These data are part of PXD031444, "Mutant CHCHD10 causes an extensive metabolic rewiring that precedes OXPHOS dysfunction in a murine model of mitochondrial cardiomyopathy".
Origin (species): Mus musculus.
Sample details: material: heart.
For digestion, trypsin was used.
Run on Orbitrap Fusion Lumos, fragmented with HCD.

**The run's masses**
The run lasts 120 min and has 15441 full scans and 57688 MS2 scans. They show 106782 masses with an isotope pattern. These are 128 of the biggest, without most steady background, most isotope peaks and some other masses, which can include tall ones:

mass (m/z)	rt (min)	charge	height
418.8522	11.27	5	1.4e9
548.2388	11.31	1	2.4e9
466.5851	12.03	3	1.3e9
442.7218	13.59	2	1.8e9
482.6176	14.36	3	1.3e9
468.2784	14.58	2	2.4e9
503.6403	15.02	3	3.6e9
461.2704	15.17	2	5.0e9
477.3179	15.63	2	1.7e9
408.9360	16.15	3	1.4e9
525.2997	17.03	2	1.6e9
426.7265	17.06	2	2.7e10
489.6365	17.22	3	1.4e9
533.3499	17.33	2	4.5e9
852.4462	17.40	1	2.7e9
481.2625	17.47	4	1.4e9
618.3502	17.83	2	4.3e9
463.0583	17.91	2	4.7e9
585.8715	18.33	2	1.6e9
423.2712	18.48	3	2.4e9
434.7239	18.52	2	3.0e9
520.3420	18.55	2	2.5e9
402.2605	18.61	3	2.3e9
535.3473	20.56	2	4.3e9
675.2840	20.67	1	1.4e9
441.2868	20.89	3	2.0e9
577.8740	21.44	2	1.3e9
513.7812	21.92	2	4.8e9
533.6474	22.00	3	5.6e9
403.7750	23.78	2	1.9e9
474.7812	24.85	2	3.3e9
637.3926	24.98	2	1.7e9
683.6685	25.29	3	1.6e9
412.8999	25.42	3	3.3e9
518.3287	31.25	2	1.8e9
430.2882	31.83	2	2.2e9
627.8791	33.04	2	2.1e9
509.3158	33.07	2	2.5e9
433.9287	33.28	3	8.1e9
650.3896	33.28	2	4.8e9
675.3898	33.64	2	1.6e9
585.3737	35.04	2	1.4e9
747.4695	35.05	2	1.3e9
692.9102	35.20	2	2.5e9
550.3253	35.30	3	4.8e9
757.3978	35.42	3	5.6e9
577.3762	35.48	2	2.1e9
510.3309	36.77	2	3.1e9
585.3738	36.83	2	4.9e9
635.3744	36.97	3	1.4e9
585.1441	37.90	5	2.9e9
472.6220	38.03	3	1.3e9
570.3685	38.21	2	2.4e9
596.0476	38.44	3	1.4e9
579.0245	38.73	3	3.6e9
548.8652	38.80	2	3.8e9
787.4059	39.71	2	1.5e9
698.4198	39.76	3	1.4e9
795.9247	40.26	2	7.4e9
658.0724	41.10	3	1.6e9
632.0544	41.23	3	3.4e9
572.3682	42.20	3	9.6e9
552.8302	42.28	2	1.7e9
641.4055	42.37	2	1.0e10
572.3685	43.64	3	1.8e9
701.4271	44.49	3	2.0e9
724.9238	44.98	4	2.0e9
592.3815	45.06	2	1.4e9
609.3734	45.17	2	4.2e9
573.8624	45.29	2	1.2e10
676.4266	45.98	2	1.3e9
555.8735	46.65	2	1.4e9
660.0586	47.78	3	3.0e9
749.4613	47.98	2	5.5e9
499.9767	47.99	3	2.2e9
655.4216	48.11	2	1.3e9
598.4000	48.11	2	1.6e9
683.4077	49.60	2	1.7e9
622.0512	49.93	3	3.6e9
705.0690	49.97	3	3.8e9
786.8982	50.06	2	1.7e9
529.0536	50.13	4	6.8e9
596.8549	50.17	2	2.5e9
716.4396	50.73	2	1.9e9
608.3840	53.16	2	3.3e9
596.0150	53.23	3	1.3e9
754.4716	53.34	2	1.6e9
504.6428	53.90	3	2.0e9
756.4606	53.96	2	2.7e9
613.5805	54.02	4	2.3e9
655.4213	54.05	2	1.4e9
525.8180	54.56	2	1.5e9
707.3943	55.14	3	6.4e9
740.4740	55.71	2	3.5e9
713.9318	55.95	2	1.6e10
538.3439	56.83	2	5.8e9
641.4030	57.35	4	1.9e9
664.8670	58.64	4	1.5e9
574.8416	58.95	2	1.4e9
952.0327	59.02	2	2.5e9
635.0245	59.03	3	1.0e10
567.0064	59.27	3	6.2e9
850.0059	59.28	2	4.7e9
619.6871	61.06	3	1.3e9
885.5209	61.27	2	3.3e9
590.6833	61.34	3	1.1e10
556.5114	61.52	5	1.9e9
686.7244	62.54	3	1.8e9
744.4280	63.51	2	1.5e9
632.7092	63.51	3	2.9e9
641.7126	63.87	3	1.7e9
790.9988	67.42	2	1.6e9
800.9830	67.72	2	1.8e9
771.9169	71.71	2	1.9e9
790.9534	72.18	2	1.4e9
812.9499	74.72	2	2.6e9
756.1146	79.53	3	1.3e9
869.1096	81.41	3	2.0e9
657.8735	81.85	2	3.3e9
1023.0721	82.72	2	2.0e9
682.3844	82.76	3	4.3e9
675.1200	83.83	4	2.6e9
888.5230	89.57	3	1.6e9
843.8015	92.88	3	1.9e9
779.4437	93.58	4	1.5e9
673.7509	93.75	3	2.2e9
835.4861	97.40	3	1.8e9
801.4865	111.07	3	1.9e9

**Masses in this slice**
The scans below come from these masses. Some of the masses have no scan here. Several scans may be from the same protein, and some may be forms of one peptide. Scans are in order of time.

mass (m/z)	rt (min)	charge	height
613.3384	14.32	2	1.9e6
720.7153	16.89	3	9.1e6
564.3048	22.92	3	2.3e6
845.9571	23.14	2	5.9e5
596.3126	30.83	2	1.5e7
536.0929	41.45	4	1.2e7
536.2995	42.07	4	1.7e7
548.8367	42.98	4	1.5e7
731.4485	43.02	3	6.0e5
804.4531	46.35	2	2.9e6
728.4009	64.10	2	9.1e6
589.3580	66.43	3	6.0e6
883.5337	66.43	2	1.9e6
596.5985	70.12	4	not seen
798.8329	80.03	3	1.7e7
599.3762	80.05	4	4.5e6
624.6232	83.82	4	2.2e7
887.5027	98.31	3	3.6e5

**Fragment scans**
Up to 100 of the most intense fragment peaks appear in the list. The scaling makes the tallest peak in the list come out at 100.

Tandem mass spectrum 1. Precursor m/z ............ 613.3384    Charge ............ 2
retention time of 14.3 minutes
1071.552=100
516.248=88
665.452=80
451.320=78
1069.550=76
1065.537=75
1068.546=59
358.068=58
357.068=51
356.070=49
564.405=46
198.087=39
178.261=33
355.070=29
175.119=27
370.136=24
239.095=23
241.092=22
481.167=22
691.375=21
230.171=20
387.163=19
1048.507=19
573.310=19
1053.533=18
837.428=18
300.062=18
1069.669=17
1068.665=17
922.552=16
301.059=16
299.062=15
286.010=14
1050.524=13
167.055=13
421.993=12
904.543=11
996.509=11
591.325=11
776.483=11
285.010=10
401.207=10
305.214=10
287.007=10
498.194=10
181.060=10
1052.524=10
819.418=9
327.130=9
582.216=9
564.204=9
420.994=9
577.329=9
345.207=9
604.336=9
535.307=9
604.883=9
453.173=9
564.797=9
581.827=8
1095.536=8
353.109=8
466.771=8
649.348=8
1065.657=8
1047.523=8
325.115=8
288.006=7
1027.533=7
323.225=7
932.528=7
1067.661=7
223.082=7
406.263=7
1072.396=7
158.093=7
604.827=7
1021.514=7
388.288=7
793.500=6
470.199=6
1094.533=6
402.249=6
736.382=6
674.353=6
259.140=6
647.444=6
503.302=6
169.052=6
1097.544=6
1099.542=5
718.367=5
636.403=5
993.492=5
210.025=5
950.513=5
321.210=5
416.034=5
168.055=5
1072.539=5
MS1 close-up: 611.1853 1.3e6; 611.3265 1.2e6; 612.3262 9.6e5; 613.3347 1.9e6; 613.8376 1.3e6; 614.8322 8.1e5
Proposed peptide: [TMTpro]-TENSTLTR (confidence 0.90)
Identified fragments:
m/z 175.119: y1
m/z 691.375: y6
m/z 837.428: b5
m/z 305.214: cleaved tag
m/z 819.418: b5-H2O
m/z 577.329: y5
m/z 604.336: p-H2O^2
m/z 535.307: b2
m/z 649.348: b3
m/z 406.263: b1
m/z 158.093: y1-NH3
m/z 604.827: p-NH3^2
m/z 736.382: b4
m/z 674.353: y6-NH3
m/z 259.140: y2-NH3
m/z 718.367: b4-H2O
m/z 950.513: b6

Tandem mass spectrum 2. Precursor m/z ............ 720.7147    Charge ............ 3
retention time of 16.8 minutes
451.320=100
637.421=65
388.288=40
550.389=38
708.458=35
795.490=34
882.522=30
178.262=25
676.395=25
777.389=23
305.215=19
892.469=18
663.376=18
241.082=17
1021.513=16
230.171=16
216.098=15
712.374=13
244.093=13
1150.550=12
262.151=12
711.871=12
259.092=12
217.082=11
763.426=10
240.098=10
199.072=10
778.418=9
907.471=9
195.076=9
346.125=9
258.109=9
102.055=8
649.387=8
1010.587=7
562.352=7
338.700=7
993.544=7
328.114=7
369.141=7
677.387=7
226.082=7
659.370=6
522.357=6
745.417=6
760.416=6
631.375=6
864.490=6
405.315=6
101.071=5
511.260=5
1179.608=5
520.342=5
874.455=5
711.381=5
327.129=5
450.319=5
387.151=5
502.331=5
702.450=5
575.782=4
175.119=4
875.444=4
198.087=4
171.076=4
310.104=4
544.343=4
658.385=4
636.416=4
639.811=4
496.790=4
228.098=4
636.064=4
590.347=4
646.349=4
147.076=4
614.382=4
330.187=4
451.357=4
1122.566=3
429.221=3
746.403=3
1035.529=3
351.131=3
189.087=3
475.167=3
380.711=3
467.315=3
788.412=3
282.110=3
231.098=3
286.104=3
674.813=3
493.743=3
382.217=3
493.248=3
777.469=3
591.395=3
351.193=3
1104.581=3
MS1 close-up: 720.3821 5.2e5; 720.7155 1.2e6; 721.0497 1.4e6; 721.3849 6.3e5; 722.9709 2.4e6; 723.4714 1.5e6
Proposed peptide: NEK[TMTpro]SEEEQSSASVK[TMTpro] (confidence 0.99)
Identified fragments:
m/z 451.320: y1
m/z 637.421: y3
m/z 550.389: y2
m/z 708.458: y4
m/z 795.490: y5
m/z 882.522: y6
m/z 676.395: b3
m/z 305.215: cleaved tag
m/z 892.469: b5
m/z 241.082: int. EE-H2O
m/z 1021.513: b6
m/z 216.098: a2
m/z 244.093: b2
m/z 1150.550: b7
m/z 259.092: int. EE
m/z 217.082: int. SE
m/z 763.426: b4
m/z 240.098: int. EQ-H2O
m/z 199.072: int. SE-H2O
m/z 346.125: int. SEE
m/z 258.109: int. EQ
m/z 102.055: imm(E)
m/z 649.387: int. EK[TMTpro]S
m/z 1010.587: y7
m/z 562.352: int. EK[TMTpro]
m/z 338.700: b3^2
m/z 328.114: int. SEE-H2O
m/z 369.141: int. EEQ-H2O
m/z 226.082: b2-H2O
m/z 659.370: b3-NH3
m/z 745.417: b4-H2O
m/z 631.375: int. EK[TMTpro]S-H2O
m/z 101.071: imm(Q)
m/z 511.260: b6^2
m/z 520.342: int. K[TMTpro]S
m/z 874.455: b5-H2O
m/z 387.151: int. EEQ
m/z 502.331: int. K[TMTpro]S-H2O
m/z 575.782: b7^2
m/z 875.444: b5-NH3
m/z 544.343: int. EK[TMTpro]-H2O
m/z 658.385: b3-H2O
m/z 639.811: b8^2
m/z 496.790: y7-H2O^2
m/z 330.187: b3-NH3^2
m/z 1122.566: a7
m/z 746.403: b4-NH3
m/z 189.087: int. SE-CO
m/z 475.167: int. SEEE
m/z 231.098: int. EE-CO
m/z 674.813: b9-NH3^2
m/z 382.217: b4^2

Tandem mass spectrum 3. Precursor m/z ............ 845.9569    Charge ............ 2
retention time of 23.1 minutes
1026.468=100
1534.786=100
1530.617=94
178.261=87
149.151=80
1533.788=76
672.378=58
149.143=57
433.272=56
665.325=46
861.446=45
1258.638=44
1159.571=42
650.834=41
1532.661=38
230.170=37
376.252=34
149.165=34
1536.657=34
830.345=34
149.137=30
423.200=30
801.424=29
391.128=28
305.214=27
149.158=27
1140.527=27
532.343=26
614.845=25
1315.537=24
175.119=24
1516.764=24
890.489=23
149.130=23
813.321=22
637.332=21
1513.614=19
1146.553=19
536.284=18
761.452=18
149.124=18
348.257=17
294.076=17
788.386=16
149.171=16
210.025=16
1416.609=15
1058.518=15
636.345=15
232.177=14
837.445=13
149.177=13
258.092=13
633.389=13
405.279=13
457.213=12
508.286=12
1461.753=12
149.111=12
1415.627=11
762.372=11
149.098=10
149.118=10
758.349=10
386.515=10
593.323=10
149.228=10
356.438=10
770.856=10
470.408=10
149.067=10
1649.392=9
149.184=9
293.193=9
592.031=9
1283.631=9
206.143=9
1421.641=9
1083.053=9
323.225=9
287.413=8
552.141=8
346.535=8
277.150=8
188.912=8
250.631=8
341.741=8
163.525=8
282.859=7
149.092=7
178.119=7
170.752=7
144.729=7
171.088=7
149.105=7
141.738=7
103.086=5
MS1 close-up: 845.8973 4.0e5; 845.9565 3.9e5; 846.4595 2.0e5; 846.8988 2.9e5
Proposed peptide: [TMTpro]-QVTQEEGQQLAR (confidence 0.99)
Identified fragments:
m/z 672.378: y6
m/z 433.272: b1
m/z 1258.638: y11
m/z 1159.571: y10
m/z 801.424: y7
m/z 305.214: cleaved tag
m/z 532.343: b2
m/z 175.119: y1
m/z 890.489: b5
m/z 761.452: b4
m/z 1058.518: y9
m/z 837.445: p-NH3^2
m/z 633.389: b3
m/z 405.279: a1

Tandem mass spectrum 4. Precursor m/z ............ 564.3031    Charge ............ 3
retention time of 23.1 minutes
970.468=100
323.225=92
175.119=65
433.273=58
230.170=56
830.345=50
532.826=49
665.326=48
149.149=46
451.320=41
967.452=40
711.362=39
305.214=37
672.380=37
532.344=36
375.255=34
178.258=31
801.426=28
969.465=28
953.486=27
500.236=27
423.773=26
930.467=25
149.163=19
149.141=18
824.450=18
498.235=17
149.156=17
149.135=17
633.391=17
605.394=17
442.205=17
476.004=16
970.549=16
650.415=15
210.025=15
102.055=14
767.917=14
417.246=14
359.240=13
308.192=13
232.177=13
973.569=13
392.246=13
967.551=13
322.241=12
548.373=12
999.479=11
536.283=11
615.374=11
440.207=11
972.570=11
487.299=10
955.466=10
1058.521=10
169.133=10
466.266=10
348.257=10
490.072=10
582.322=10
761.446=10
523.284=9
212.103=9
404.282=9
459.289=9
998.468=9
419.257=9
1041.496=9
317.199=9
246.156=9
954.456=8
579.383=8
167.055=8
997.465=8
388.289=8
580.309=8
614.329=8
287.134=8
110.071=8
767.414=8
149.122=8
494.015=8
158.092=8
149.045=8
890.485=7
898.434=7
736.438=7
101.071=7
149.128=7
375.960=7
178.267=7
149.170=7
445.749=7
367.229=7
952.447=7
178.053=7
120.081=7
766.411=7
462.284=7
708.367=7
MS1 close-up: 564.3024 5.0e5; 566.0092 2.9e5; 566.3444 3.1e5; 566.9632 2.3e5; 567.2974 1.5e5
The same neutral mass as scan 3, at another charge and at about the same time. Recurring here: scan 3's b2, b3, b4, b5, y1, y6, y7 and y9.
Proposed peptide: [TMTpro]-QVTQEEGQQLAR (confidence 0.90)
Identified fragments:
m/z 175.119: y1
m/z 433.273: b1
m/z 305.214: cleaved tag
m/z 672.380: y6
m/z 532.344: b2
m/z 801.426: y7
m/z 930.467: y8
m/z 633.391: b3
m/z 605.394: a3
m/z 102.055: imm(E)
m/z 359.240: y3
m/z 615.374: b3-H2O
m/z 487.299: y4
m/z 1058.521: y9
m/z 761.446: b4
m/z 1041.496: y9-NH3
m/z 246.156: y2
m/z 158.092: y1-NH3
m/z 890.485: b5
m/z 101.071: imm(Q)

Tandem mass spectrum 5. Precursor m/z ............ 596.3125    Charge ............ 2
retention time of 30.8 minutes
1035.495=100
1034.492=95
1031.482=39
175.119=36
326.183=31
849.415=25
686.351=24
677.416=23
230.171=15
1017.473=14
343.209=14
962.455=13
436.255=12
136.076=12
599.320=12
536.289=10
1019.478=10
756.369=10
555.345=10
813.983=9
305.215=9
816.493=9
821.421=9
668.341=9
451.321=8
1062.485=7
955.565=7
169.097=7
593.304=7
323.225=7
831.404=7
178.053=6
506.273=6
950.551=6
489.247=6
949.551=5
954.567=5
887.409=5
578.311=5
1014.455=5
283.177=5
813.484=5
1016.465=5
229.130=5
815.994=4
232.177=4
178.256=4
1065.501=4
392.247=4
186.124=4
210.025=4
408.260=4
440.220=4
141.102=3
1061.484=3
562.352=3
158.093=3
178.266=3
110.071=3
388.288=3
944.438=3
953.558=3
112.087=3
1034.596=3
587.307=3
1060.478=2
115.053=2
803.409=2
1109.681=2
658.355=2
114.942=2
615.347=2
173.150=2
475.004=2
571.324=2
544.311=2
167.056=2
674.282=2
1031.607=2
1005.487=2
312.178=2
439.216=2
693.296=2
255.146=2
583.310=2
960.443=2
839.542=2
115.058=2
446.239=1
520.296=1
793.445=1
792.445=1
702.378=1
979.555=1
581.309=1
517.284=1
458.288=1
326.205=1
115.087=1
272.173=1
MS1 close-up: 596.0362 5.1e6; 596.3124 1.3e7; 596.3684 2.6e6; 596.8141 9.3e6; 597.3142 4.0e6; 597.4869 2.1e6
Proposed peptide: [TMTpro]-MYSYPAR (confidence 0.99)
Identified fragments:
m/z 175.119: y1
m/z 326.183: y3-NH3
m/z 849.415: b4
m/z 686.351: b3
m/z 343.209: y3
m/z 436.255: b1
m/z 136.076: imm(Y)
m/z 599.320: b2
m/z 756.369: y6
m/z 305.215: cleaved tag
m/z 821.421: a4
m/z 668.341: b3-H2O
m/z 593.304: y5
m/z 831.404: b4-H2O
m/z 506.273: y4
m/z 489.247: y4-NH3
m/z 229.130: y2-NH3
m/z 408.260: a1
m/z 158.093: y1-NH3
m/z 112.087: imm(R-NH3)
m/z 587.307: p-H2O^2
m/z 658.355: a3
m/z 571.324: a2
m/z 581.309: b2-H2O

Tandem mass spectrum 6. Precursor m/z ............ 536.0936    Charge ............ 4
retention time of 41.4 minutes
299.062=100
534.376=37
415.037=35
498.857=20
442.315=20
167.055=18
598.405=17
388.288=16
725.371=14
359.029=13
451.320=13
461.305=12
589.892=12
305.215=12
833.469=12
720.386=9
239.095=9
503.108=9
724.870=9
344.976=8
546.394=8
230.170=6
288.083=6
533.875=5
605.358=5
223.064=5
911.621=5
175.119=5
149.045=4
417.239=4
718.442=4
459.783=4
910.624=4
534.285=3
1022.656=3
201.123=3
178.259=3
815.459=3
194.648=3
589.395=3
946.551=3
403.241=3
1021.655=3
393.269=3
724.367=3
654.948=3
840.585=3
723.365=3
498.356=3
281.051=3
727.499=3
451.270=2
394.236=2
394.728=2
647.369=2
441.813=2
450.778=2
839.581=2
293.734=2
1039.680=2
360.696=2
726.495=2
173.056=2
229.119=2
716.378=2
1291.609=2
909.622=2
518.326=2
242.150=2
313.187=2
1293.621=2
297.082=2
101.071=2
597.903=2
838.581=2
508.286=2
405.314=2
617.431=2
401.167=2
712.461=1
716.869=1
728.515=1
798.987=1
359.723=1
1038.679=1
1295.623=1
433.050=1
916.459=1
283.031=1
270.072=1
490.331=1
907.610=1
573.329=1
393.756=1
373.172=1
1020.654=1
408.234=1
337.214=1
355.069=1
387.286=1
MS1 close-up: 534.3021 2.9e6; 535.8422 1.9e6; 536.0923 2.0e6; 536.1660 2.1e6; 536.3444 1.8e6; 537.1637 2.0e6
Proposed peptide: LK[TMTpro]GDDLQAIK[TMTpro]K[TMTpro] (confidence 0.99)
Identified fragments:
m/z 534.376: y4^2
m/z 498.857: y3^2
m/z 442.315: y2^2
m/z 598.405: y5^2
m/z 451.320: y1
m/z 589.892: y5-NH3^2
m/z 305.215: cleaved tag
m/z 833.469: b5
m/z 720.386: int. K[TMTpro]GDD
m/z 546.394: b2
m/z 288.083: int. GDD
m/z 605.358: int. K[TMTpro]GD
m/z 417.239: b5^2
m/z 718.442: b4
m/z 815.459: b5-H2O
m/z 946.551: b6
m/z 654.948: y6^2
m/z 313.187: int. LQA
m/z 101.071: imm(Q)
m/z 617.431: int. AIK[TMTpro]
m/z 401.167: int. GDDL
m/z 712.461: y7^2
m/z 359.723: b4^2
m/z 573.329: b8^2
m/z 408.234: b5-H2O^2

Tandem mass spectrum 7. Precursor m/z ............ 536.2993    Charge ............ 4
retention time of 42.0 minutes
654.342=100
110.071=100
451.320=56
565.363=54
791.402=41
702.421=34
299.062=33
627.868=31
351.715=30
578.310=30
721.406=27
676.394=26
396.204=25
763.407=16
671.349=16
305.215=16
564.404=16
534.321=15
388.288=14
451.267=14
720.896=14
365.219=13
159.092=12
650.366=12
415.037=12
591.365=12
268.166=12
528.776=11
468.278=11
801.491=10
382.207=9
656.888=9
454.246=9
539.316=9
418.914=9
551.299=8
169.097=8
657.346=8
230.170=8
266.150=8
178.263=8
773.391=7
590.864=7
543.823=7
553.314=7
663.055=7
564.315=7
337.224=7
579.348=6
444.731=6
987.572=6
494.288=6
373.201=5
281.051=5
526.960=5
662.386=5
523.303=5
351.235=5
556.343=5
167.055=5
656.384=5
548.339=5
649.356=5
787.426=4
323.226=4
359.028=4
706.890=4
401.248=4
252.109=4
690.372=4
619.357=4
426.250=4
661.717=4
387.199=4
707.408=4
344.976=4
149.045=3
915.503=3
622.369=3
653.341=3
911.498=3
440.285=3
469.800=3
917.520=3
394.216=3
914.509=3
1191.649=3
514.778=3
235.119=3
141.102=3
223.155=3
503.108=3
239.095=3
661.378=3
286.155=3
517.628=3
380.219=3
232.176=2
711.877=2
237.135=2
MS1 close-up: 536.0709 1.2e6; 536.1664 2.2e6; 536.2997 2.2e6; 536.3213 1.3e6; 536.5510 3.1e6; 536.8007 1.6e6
Proposed peptide: [TMTpro]-YADHPPAVWVHNK[TMTpro] (confidence 0.99)
Identified fragments:
m/z 654.342: b3
m/z 110.071: imm(H)
m/z 451.320: y1
m/z 565.363: y2
m/z 791.402: b4
m/z 702.421: y3
m/z 627.868: y8^2
m/z 351.715: y3^2
m/z 578.310: b8^2
m/z 676.394: y9^2
m/z 396.204: b4^2
m/z 763.407: a4
m/z 671.349: b9^2
m/z 305.215: cleaved tag
m/z 451.267: y9^3
m/z 365.219: int. PPAV
m/z 159.092: imm(W)
m/z 650.366: int. PPAVWV
m/z 268.166: int. PAV
m/z 528.776: b7^2
m/z 468.278: b1
m/z 801.491: y4
m/z 454.246: int. PAVW
m/z 539.316: b2
m/z 418.914: y8^3
m/z 551.299: int. PPAVW
m/z 169.097: int. PA
m/z 266.150: int. PPA
m/z 773.391: b4-H2O
m/z 543.823: y6^2
m/z 553.314: int. PAVWV
m/z 444.731: b5^2
m/z 987.572: y5
m/z 494.288: y5^2
m/z 548.339: y2-NH3
m/z 401.248: y4^2
m/z 252.109: int. HN
m/z 690.372: int. PAVWVH
m/z 619.357: y8-NH3^2
m/z 387.199: b4-H2O^2
m/z 440.285: a1
m/z 235.119: int. HP
m/z 141.102: int. PA-CO
m/z 286.155: int. VW
m/z 711.877: b10-H2O^2
m/z 237.135: int. VH

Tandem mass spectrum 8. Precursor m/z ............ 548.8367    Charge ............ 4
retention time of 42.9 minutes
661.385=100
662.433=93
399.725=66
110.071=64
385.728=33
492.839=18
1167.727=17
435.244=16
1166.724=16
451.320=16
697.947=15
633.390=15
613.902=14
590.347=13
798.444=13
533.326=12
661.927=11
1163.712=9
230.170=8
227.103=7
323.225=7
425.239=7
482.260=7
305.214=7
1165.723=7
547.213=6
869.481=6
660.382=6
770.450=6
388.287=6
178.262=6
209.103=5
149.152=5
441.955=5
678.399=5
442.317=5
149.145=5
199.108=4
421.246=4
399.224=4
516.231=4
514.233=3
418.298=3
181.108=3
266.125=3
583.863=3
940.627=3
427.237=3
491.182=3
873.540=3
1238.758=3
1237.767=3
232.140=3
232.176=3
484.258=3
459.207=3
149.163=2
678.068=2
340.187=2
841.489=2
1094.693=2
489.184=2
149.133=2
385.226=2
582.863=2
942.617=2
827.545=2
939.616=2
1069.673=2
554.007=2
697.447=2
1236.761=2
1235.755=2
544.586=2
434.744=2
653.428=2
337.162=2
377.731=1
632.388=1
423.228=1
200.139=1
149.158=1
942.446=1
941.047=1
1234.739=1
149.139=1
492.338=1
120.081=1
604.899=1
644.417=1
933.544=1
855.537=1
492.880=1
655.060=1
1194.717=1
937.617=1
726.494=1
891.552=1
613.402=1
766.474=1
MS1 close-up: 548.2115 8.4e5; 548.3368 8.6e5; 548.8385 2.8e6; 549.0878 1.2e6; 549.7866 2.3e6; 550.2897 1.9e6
Proposed peptide: [TMTpro]-LDGAHAPELTK[TMTpro]K[TMTpro] (confidence 0.99)
Identified fragments:
m/z 661.385: b4
m/z 662.433: y6^2
m/z 399.725: b5^2
m/z 110.071: imm(H)
m/z 492.839: y3^2
m/z 435.244: b6^2
m/z 451.320: y1
m/z 697.947: y7^2
m/z 633.390: a4
m/z 613.902: y5^2
m/z 590.347: b3
m/z 798.444: b5
m/z 533.326: b2
m/z 227.103: int. PE
m/z 305.214: cleaved tag
m/z 869.481: b6
m/z 770.450: a5
m/z 209.103: int. AH
m/z 441.955: y6^3
m/z 442.317: y2^2
m/z 199.108: int. PE-CO
m/z 418.298: b1
m/z 181.108: int. AH-CO
m/z 266.125: int. GAH
m/z 873.540: int. PELTK[TMTpro]
m/z 340.187: int. PEL
m/z 841.489: a6
m/z 554.007: y10^3
m/z 544.586: p-NH3^4
m/z 653.428: y6-H2O^2
m/z 337.162: int. GAHA
m/z 604.899: y5-H2O^2
m/z 766.474: y8^2

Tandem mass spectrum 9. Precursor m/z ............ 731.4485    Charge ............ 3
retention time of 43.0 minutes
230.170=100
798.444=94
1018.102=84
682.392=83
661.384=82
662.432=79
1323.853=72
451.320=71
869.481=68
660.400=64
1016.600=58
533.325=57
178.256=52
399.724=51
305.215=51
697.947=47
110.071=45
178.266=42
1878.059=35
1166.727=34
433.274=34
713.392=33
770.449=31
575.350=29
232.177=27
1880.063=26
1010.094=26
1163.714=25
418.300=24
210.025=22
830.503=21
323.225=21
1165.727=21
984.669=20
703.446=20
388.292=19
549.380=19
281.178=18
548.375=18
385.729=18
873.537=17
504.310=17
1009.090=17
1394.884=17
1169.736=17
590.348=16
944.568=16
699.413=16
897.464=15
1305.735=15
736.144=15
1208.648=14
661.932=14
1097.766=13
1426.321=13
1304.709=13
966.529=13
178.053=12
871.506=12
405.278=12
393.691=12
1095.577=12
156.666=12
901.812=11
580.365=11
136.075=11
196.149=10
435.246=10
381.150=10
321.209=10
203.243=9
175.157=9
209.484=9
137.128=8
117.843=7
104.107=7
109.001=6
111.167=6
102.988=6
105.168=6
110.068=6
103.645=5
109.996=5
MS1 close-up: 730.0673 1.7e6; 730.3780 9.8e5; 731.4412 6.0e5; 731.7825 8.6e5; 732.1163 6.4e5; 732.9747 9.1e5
The same neutral mass as scan 8, at another charge and at about the same time. The peaks in common include scan 8's b4, b5, b5^2, b6, b6^2, y1, y6^2 and y7^2.
Proposed peptide: [TMTpro]-LDGAHAPELTK[TMTpro]K[TMTpro] (confidence 0.99)
Identified fragments:
m/z 798.444: b5
m/z 661.384: b4
m/z 662.432: y6^2
m/z 1323.853: y6
m/z 451.320: y1
m/z 869.481: b6
m/z 533.325: b2
m/z 399.724: b5^2
m/z 305.215: cleaved tag
m/z 697.947: y7^2
m/z 110.071: imm(H)
m/z 770.449: a5
m/z 418.300: b1
m/z 830.503: y10^2
m/z 984.669: y3
m/z 549.380: y4^2
m/z 873.537: int. PELTK[TMTpro]
m/z 1394.884: y7
m/z 590.348: b3
m/z 1208.648: b9
m/z 1097.766: y4
m/z 966.529: b7
m/z 871.506: b11^2
m/z 1095.577: b8
m/z 435.246: b6^2
m/z 381.150: int. DGAH

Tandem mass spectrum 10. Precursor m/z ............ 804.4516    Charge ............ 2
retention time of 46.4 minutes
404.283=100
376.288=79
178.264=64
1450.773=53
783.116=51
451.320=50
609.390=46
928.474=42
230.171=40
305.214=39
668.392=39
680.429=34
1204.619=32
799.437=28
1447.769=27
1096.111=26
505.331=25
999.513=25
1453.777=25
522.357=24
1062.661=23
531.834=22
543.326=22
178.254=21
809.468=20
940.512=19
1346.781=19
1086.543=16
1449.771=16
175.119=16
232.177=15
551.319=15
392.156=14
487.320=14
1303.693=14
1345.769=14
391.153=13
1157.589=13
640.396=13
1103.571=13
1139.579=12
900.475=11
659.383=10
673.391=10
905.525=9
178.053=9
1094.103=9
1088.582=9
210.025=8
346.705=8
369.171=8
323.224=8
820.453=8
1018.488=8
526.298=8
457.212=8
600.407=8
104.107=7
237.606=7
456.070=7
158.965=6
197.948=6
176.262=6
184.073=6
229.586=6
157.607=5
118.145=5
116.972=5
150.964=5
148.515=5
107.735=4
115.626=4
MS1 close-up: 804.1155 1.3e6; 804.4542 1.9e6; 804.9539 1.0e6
Proposed peptide: [TMTpro]-VTYMEASAK[TMTpro] (confidence 0.99)
Identified fragments:
m/z 404.283: b1
m/z 376.288: a1
m/z 451.320: y1
m/z 609.390: y3
m/z 928.474: b5
m/z 305.214: cleaved tag
m/z 668.392: b3
m/z 680.429: y4
m/z 1204.619: y8
m/z 799.437: b4
m/z 505.331: b2
m/z 999.513: b6
m/z 522.357: y2
m/z 809.468: y5
m/z 940.512: y6
m/z 1086.543: b7
m/z 487.320: b2-H2O
m/z 1157.589: b8
m/z 640.396: a3
m/z 1103.571: y7
m/z 1139.579: b8-H2O

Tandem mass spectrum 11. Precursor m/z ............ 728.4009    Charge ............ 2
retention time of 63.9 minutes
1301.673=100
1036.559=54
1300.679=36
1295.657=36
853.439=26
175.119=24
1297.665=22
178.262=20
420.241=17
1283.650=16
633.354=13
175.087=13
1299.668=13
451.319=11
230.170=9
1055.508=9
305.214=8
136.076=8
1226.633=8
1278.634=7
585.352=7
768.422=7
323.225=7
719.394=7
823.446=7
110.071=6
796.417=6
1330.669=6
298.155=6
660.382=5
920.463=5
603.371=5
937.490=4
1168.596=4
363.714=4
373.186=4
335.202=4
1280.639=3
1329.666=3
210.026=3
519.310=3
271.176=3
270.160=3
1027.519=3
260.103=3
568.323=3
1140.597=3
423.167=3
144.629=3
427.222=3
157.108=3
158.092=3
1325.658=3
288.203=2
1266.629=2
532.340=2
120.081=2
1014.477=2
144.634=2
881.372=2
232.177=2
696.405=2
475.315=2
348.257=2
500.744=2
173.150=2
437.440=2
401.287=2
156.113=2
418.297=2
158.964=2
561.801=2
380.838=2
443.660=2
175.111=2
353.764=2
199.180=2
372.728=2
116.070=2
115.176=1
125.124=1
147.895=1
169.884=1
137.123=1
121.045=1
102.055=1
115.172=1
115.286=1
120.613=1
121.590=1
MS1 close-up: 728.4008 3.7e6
Proposed peptide: [TMTpro]-DVNYGW[Oxidation]LIR (confidence 0.90)
Identified fragments:
m/z 1036.559: y8
m/z 853.439: b5
m/z 175.119: y1
m/z 420.241: b1
m/z 633.354: b3
m/z 1055.508: b6
m/z 305.214: cleaved tag
m/z 136.076: imm(Y)
m/z 585.352: y4-H2O
m/z 768.422: a4
m/z 719.394: p-H2O^2
m/z 823.446: y6
m/z 796.417: b4
m/z 660.382: y5
m/z 920.463: y7-NH3
m/z 937.490: y7
m/z 1168.596: b7
m/z 373.186: int. GW[Oxidation]L
m/z 519.310: b2
m/z 271.176: y2-NH3
m/z 1027.519: a6
m/z 1140.597: a7
m/z 423.167: int. YGW[Oxidation]
m/z 157.108: y1-H2O
m/z 158.092: y1-NH3
m/z 288.203: y2
m/z 401.287: y3

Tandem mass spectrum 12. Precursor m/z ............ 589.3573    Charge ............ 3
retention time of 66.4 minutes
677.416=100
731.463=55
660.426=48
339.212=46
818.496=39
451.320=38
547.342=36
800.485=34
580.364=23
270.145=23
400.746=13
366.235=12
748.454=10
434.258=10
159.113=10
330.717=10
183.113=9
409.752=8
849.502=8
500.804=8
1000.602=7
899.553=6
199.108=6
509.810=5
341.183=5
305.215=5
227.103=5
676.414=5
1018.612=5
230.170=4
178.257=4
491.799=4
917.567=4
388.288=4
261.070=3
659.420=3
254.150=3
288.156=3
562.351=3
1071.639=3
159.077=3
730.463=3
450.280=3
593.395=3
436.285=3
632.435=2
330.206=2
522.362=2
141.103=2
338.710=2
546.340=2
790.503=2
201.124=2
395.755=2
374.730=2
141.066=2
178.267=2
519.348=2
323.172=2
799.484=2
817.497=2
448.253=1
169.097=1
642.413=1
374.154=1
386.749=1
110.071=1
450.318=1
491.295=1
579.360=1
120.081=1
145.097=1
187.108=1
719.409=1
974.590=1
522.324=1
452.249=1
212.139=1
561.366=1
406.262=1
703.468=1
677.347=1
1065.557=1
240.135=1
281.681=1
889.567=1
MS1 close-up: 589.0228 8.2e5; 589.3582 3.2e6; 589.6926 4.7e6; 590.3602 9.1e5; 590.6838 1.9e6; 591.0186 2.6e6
Proposed peptide: [TMTpro]-ELLASVTAPEK[TMTpro] (confidence 0.99)
Identified fragments:
m/z 677.416: y3
m/z 731.463: b4
m/z 660.426: b3
m/z 339.212: y3^2
m/z 818.496: b5
m/z 451.320: y1
m/z 547.342: b2
m/z 800.485: b5-H2O
m/z 580.364: y2
m/z 270.145: int. TAP
m/z 748.454: y4
m/z 434.258: b1
m/z 159.113: int. SV-CO
m/z 183.113: int. VT-H2O
m/z 849.502: y5
m/z 1000.602: b7-H2O
m/z 899.553: b6-H2O
m/z 199.108: int. PE-CO
m/z 305.215: cleaved tag
m/z 227.103: int. PE
m/z 1018.612: b7
m/z 917.567: b6
m/z 288.156: int. SVT
m/z 562.351: y2-H2O
m/z 1071.639: b8-H2O
m/z 159.077: int. AS
m/z 632.435: a3
m/z 330.206: y3-H2O^2
m/z 141.103: int. AP-CO
m/z 790.503: a5
m/z 201.124: int. VT
m/z 374.730: y4^2
m/z 141.066: int. AS-H2O
m/z 519.348: a2
m/z 169.097: int. AP
m/z 642.413: b3-H2O
m/z 187.108: int. SV
m/z 406.262: a1
m/z 703.468: a4
m/z 281.681: y2-H2O^2
m/z 889.567: a6

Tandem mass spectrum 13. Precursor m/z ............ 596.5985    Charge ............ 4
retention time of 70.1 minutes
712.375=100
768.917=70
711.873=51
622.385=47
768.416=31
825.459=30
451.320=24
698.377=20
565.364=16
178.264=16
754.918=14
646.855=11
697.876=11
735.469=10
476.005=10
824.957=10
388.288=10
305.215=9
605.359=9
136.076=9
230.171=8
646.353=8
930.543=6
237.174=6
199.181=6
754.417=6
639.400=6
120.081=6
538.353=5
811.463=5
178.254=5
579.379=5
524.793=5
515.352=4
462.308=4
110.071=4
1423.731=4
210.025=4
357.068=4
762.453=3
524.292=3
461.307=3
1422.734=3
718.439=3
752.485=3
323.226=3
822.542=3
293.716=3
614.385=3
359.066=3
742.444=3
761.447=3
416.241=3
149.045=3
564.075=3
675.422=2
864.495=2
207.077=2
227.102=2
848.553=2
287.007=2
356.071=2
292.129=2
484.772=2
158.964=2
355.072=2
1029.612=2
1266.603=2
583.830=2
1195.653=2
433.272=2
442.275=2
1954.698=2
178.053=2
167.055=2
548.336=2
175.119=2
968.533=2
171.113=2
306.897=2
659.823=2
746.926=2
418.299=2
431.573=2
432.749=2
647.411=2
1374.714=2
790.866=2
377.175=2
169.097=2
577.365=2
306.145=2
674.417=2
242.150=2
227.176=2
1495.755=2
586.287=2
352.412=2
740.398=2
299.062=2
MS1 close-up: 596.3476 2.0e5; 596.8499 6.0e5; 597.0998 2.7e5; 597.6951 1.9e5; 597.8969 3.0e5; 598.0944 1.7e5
Proposed peptide: VK[TMTpro]DRDEFPMILIGNK[TMTpro] (confidence 0.99)
Identified fragments:
m/z 711.873: b9^2
m/z 622.385: y3
m/z 768.416: b10^2
m/z 451.320: y1
m/z 565.364: y2
m/z 646.855: b8^2+i
m/z 735.469: y4
m/z 824.957: b11^2
m/z 305.215: cleaved tag
m/z 605.359: y3-NH3
m/z 646.353: b8^2
m/z 120.081: imm(F)
m/z 515.352: b2-NH3
m/z 1423.731: b9+i
m/z 524.292: b6^2
m/z 1422.734: b9
m/z 718.439: y4-NH3
m/z 848.553: y5
m/z 548.336: y2-NH3
m/z 647.411: b3

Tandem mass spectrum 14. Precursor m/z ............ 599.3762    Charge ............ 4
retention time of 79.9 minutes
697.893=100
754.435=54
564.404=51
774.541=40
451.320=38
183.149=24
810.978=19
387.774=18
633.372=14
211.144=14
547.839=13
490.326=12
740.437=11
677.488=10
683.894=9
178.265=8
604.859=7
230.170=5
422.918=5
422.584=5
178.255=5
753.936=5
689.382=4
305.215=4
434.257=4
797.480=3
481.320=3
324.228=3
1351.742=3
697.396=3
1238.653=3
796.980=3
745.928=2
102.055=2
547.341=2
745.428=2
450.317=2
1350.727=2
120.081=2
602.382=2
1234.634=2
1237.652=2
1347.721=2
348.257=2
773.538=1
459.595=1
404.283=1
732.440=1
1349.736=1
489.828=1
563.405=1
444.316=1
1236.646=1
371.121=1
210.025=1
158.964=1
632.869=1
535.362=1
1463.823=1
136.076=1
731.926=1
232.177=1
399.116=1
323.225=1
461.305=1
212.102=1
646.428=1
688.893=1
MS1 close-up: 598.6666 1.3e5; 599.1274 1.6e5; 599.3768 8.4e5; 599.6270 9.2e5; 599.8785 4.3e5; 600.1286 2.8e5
Proposed peptide: [TMTpro]-ELK[TMTpro]DNGELLPILK[TMTpro] (confidence 0.99)
Identified fragments:
m/z 697.893: b7^2
m/z 754.435: b8^2
m/z 564.404: y2
m/z 774.541: y4
m/z 451.320: y1
m/z 183.149: int. LP-CO
m/z 810.978: b9^2
m/z 387.774: y4^2
m/z 633.372: b6^2
m/z 211.144: int. LP
m/z 547.839: b4^2
m/z 490.326: b3^2
m/z 677.488: y3
m/z 604.859: b5^2
m/z 689.382: b7-NH3^2
m/z 305.215: cleaved tag
m/z 434.257: b1
m/z 481.320: b3-H2O^2
m/z 324.228: int. LLP
m/z 745.928: b8-NH3^2
m/z 102.055: imm(E)
m/z 547.341: b2
m/z 745.428: b8-H2O^2
m/z 444.316: y5^2
m/z 688.893: b7-H2O^2

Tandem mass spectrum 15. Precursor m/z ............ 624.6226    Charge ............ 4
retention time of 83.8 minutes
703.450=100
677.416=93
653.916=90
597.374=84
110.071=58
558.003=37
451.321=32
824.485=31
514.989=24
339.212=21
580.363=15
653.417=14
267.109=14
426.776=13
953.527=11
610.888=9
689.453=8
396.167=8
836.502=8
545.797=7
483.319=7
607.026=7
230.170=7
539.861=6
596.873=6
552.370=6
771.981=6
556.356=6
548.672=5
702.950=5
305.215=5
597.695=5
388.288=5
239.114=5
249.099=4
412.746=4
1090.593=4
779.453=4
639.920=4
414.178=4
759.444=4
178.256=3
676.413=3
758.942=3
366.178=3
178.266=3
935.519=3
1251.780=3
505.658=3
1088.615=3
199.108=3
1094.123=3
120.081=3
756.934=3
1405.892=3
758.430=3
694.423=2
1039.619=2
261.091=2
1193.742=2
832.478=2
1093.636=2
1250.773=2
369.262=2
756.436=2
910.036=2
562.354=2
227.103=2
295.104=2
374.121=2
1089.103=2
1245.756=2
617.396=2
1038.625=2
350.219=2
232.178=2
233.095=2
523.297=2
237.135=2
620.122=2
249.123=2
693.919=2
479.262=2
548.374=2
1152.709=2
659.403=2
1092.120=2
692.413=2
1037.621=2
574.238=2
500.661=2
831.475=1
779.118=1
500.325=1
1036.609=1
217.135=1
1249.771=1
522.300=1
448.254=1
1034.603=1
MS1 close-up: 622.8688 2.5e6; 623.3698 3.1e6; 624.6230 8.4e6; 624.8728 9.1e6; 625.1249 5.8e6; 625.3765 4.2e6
Proposed peptide: [TMTpro]-K[TMTpro]DILDLVHEFPEK[TMTpro] (confidence 0.99)
Identified fragments:
m/z 703.450: b7^2
m/z 677.416: y3
m/z 653.916: b6^2
m/z 597.374: b5^2
m/z 110.071: imm(H)
m/z 558.003: b9^3
m/z 451.321: y1
m/z 824.485: y4
m/z 514.989: b8^3
m/z 339.212: y3^2
m/z 580.363: y2
m/z 267.109: int. HE
m/z 426.776: b2^2
m/z 953.527: y5
m/z 396.167: int. HEF-H2O
m/z 836.502: b9^2
m/z 545.797: y6^2
m/z 483.319: b3^2
m/z 607.026: b10^3
m/z 539.861: b4^2
m/z 771.981: b8^2
m/z 305.215: cleaved tag
m/z 239.114: int. HE-CO
m/z 249.099: int. HE-H2O
m/z 412.746: y4^2
m/z 1090.593: y6
m/z 414.178: int. HEF
m/z 366.178: int. VHE
m/z 935.519: y5-H2O
m/z 199.108: int. PE-CO
m/z 120.081: imm(F)
m/z 1405.892: b7
m/z 1193.742: b5
m/z 369.262: b1^2
m/z 910.036: b10^2
m/z 562.354: y2-H2O
m/z 227.103: int. PE
m/z 350.219: int. LVH
m/z 237.135: int. VH
m/z 620.122: p-H2O^4
m/z 479.262: int. LVHE
m/z 659.403: y3-H2O

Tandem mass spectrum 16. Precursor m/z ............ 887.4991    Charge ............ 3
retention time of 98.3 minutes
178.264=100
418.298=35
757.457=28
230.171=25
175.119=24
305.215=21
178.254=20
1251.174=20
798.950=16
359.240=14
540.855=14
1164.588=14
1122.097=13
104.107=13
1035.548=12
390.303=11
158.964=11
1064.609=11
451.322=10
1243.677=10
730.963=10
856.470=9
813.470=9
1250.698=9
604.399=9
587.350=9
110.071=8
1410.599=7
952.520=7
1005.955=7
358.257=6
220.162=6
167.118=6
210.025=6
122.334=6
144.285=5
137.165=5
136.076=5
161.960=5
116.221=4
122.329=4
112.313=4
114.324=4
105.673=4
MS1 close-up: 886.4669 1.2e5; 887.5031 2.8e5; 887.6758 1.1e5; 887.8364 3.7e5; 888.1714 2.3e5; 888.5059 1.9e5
Proposed peptide: [TMTpro]-IVSMTLDK[TMTpro]EYDVAVEAIR (confidence 0.99)
Identified fragments:
m/z 418.298: b1
m/z 757.457: y7
m/z 175.119: y1
m/z 305.215: cleaved tag
m/z 798.950: y11^2
m/z 359.240: y3
m/z 1164.588: y10
m/z 1122.097: y17^2
m/z 1035.548: y9
m/z 390.303: a1
m/z 856.470: y12^2
m/z 813.470: b9^2
m/z 604.399: b3
m/z 587.350: y5
m/z 952.520: b11^2
m/z 136.076: imm(Y)

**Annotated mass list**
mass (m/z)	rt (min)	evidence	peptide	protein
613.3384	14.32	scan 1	[TMTpro]-TENSTLTR	Ktn1
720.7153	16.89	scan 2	NEK[TMTpro]SEEEQSSASVK[TMTpro]	Hnrnpc
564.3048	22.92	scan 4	[TMTpro]-QVTQEEGQQLAR	Rras2
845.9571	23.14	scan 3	[TMTpro]-QVTQEEGQQLAR	Rras2
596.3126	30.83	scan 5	[TMTpro]-MYSYPAR	Hnrnpc
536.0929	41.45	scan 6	LK[TMTpro]GDDLQAIK[TMTpro]K[TMTpro]	Hnrnpc
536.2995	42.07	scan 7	[TMTpro]-YADHPPAVWVHNK[TMTpro]	Oxnad1
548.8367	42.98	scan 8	[TMTpro]-LDGAHAPELTK[TMTpro]K[TMTpro]	Glrx3
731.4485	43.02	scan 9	[TMTpro]-LDGAHAPELTK[TMTpro]K[TMTpro]	Glrx3
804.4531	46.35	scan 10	[TMTpro]-VTYMEASAK[TMTpro]	Rras2
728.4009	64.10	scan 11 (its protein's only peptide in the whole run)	[TMTpro]-DVNYGW[Oxidation]LIR	Mt-Cyb (rests on one peptide)
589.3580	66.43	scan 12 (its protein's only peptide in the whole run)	[TMTpro]-ELLASVTAPEK[TMTpro]	Serpinf1 (rests on one peptide)
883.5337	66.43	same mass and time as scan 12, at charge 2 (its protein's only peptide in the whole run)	[TMTpro]-ELLASVTAPEK[TMTpro]	Serpinf1 (rests on one peptide)
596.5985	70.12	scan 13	VK[TMTpro]DRDEFPMILIGNK[TMTpro]	Rras2
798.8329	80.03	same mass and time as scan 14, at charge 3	[TMTpro]-ELK[TMTpro]DNGELLPILK[TMTpro]	Glrx3
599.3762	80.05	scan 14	[TMTpro]-ELK[TMTpro]DNGELLPILK[TMTpro]	Glrx3
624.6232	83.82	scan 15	[TMTpro]-K[TMTpro]DILDLVHEFPEK[TMTpro]	Oxnad1
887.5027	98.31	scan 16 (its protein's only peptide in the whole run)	[TMTpro]-IVSMTLDK[TMTpro]EYDVAVEAIR	Stag1 (rests on one peptide)

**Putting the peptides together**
- Scans 2, 5 and 6: 3 peptides of Heterogeneous nuclear ribonucleoproteins C1/C2 (Hnrnpc, Q9Z204). These scans cover residues 136-142, 189-199 and 238-251 of its 313 residues.
- Scans 3, 4, 10 and 13: 3 peptides of Ras-related protein R-Ras2 (Rras2, P62071). These scans cover residues 114-128, 136-147 and 151-159 of its 204 residues.
- Scans 7 and 15: 2 peptides of Oxidoreductase NAD-binding domain-containing protein 1 (Oxnad1, Q8VE38). These scans cover residues 131-143 and 225-237 of its 311 residues.
- Scans 8, 9 and 14: 2 peptides of Glutaredoxin-3 (Glrx3, Q9CQM9). These scans cover residues 102-113 and 322-334 of its 337 residues.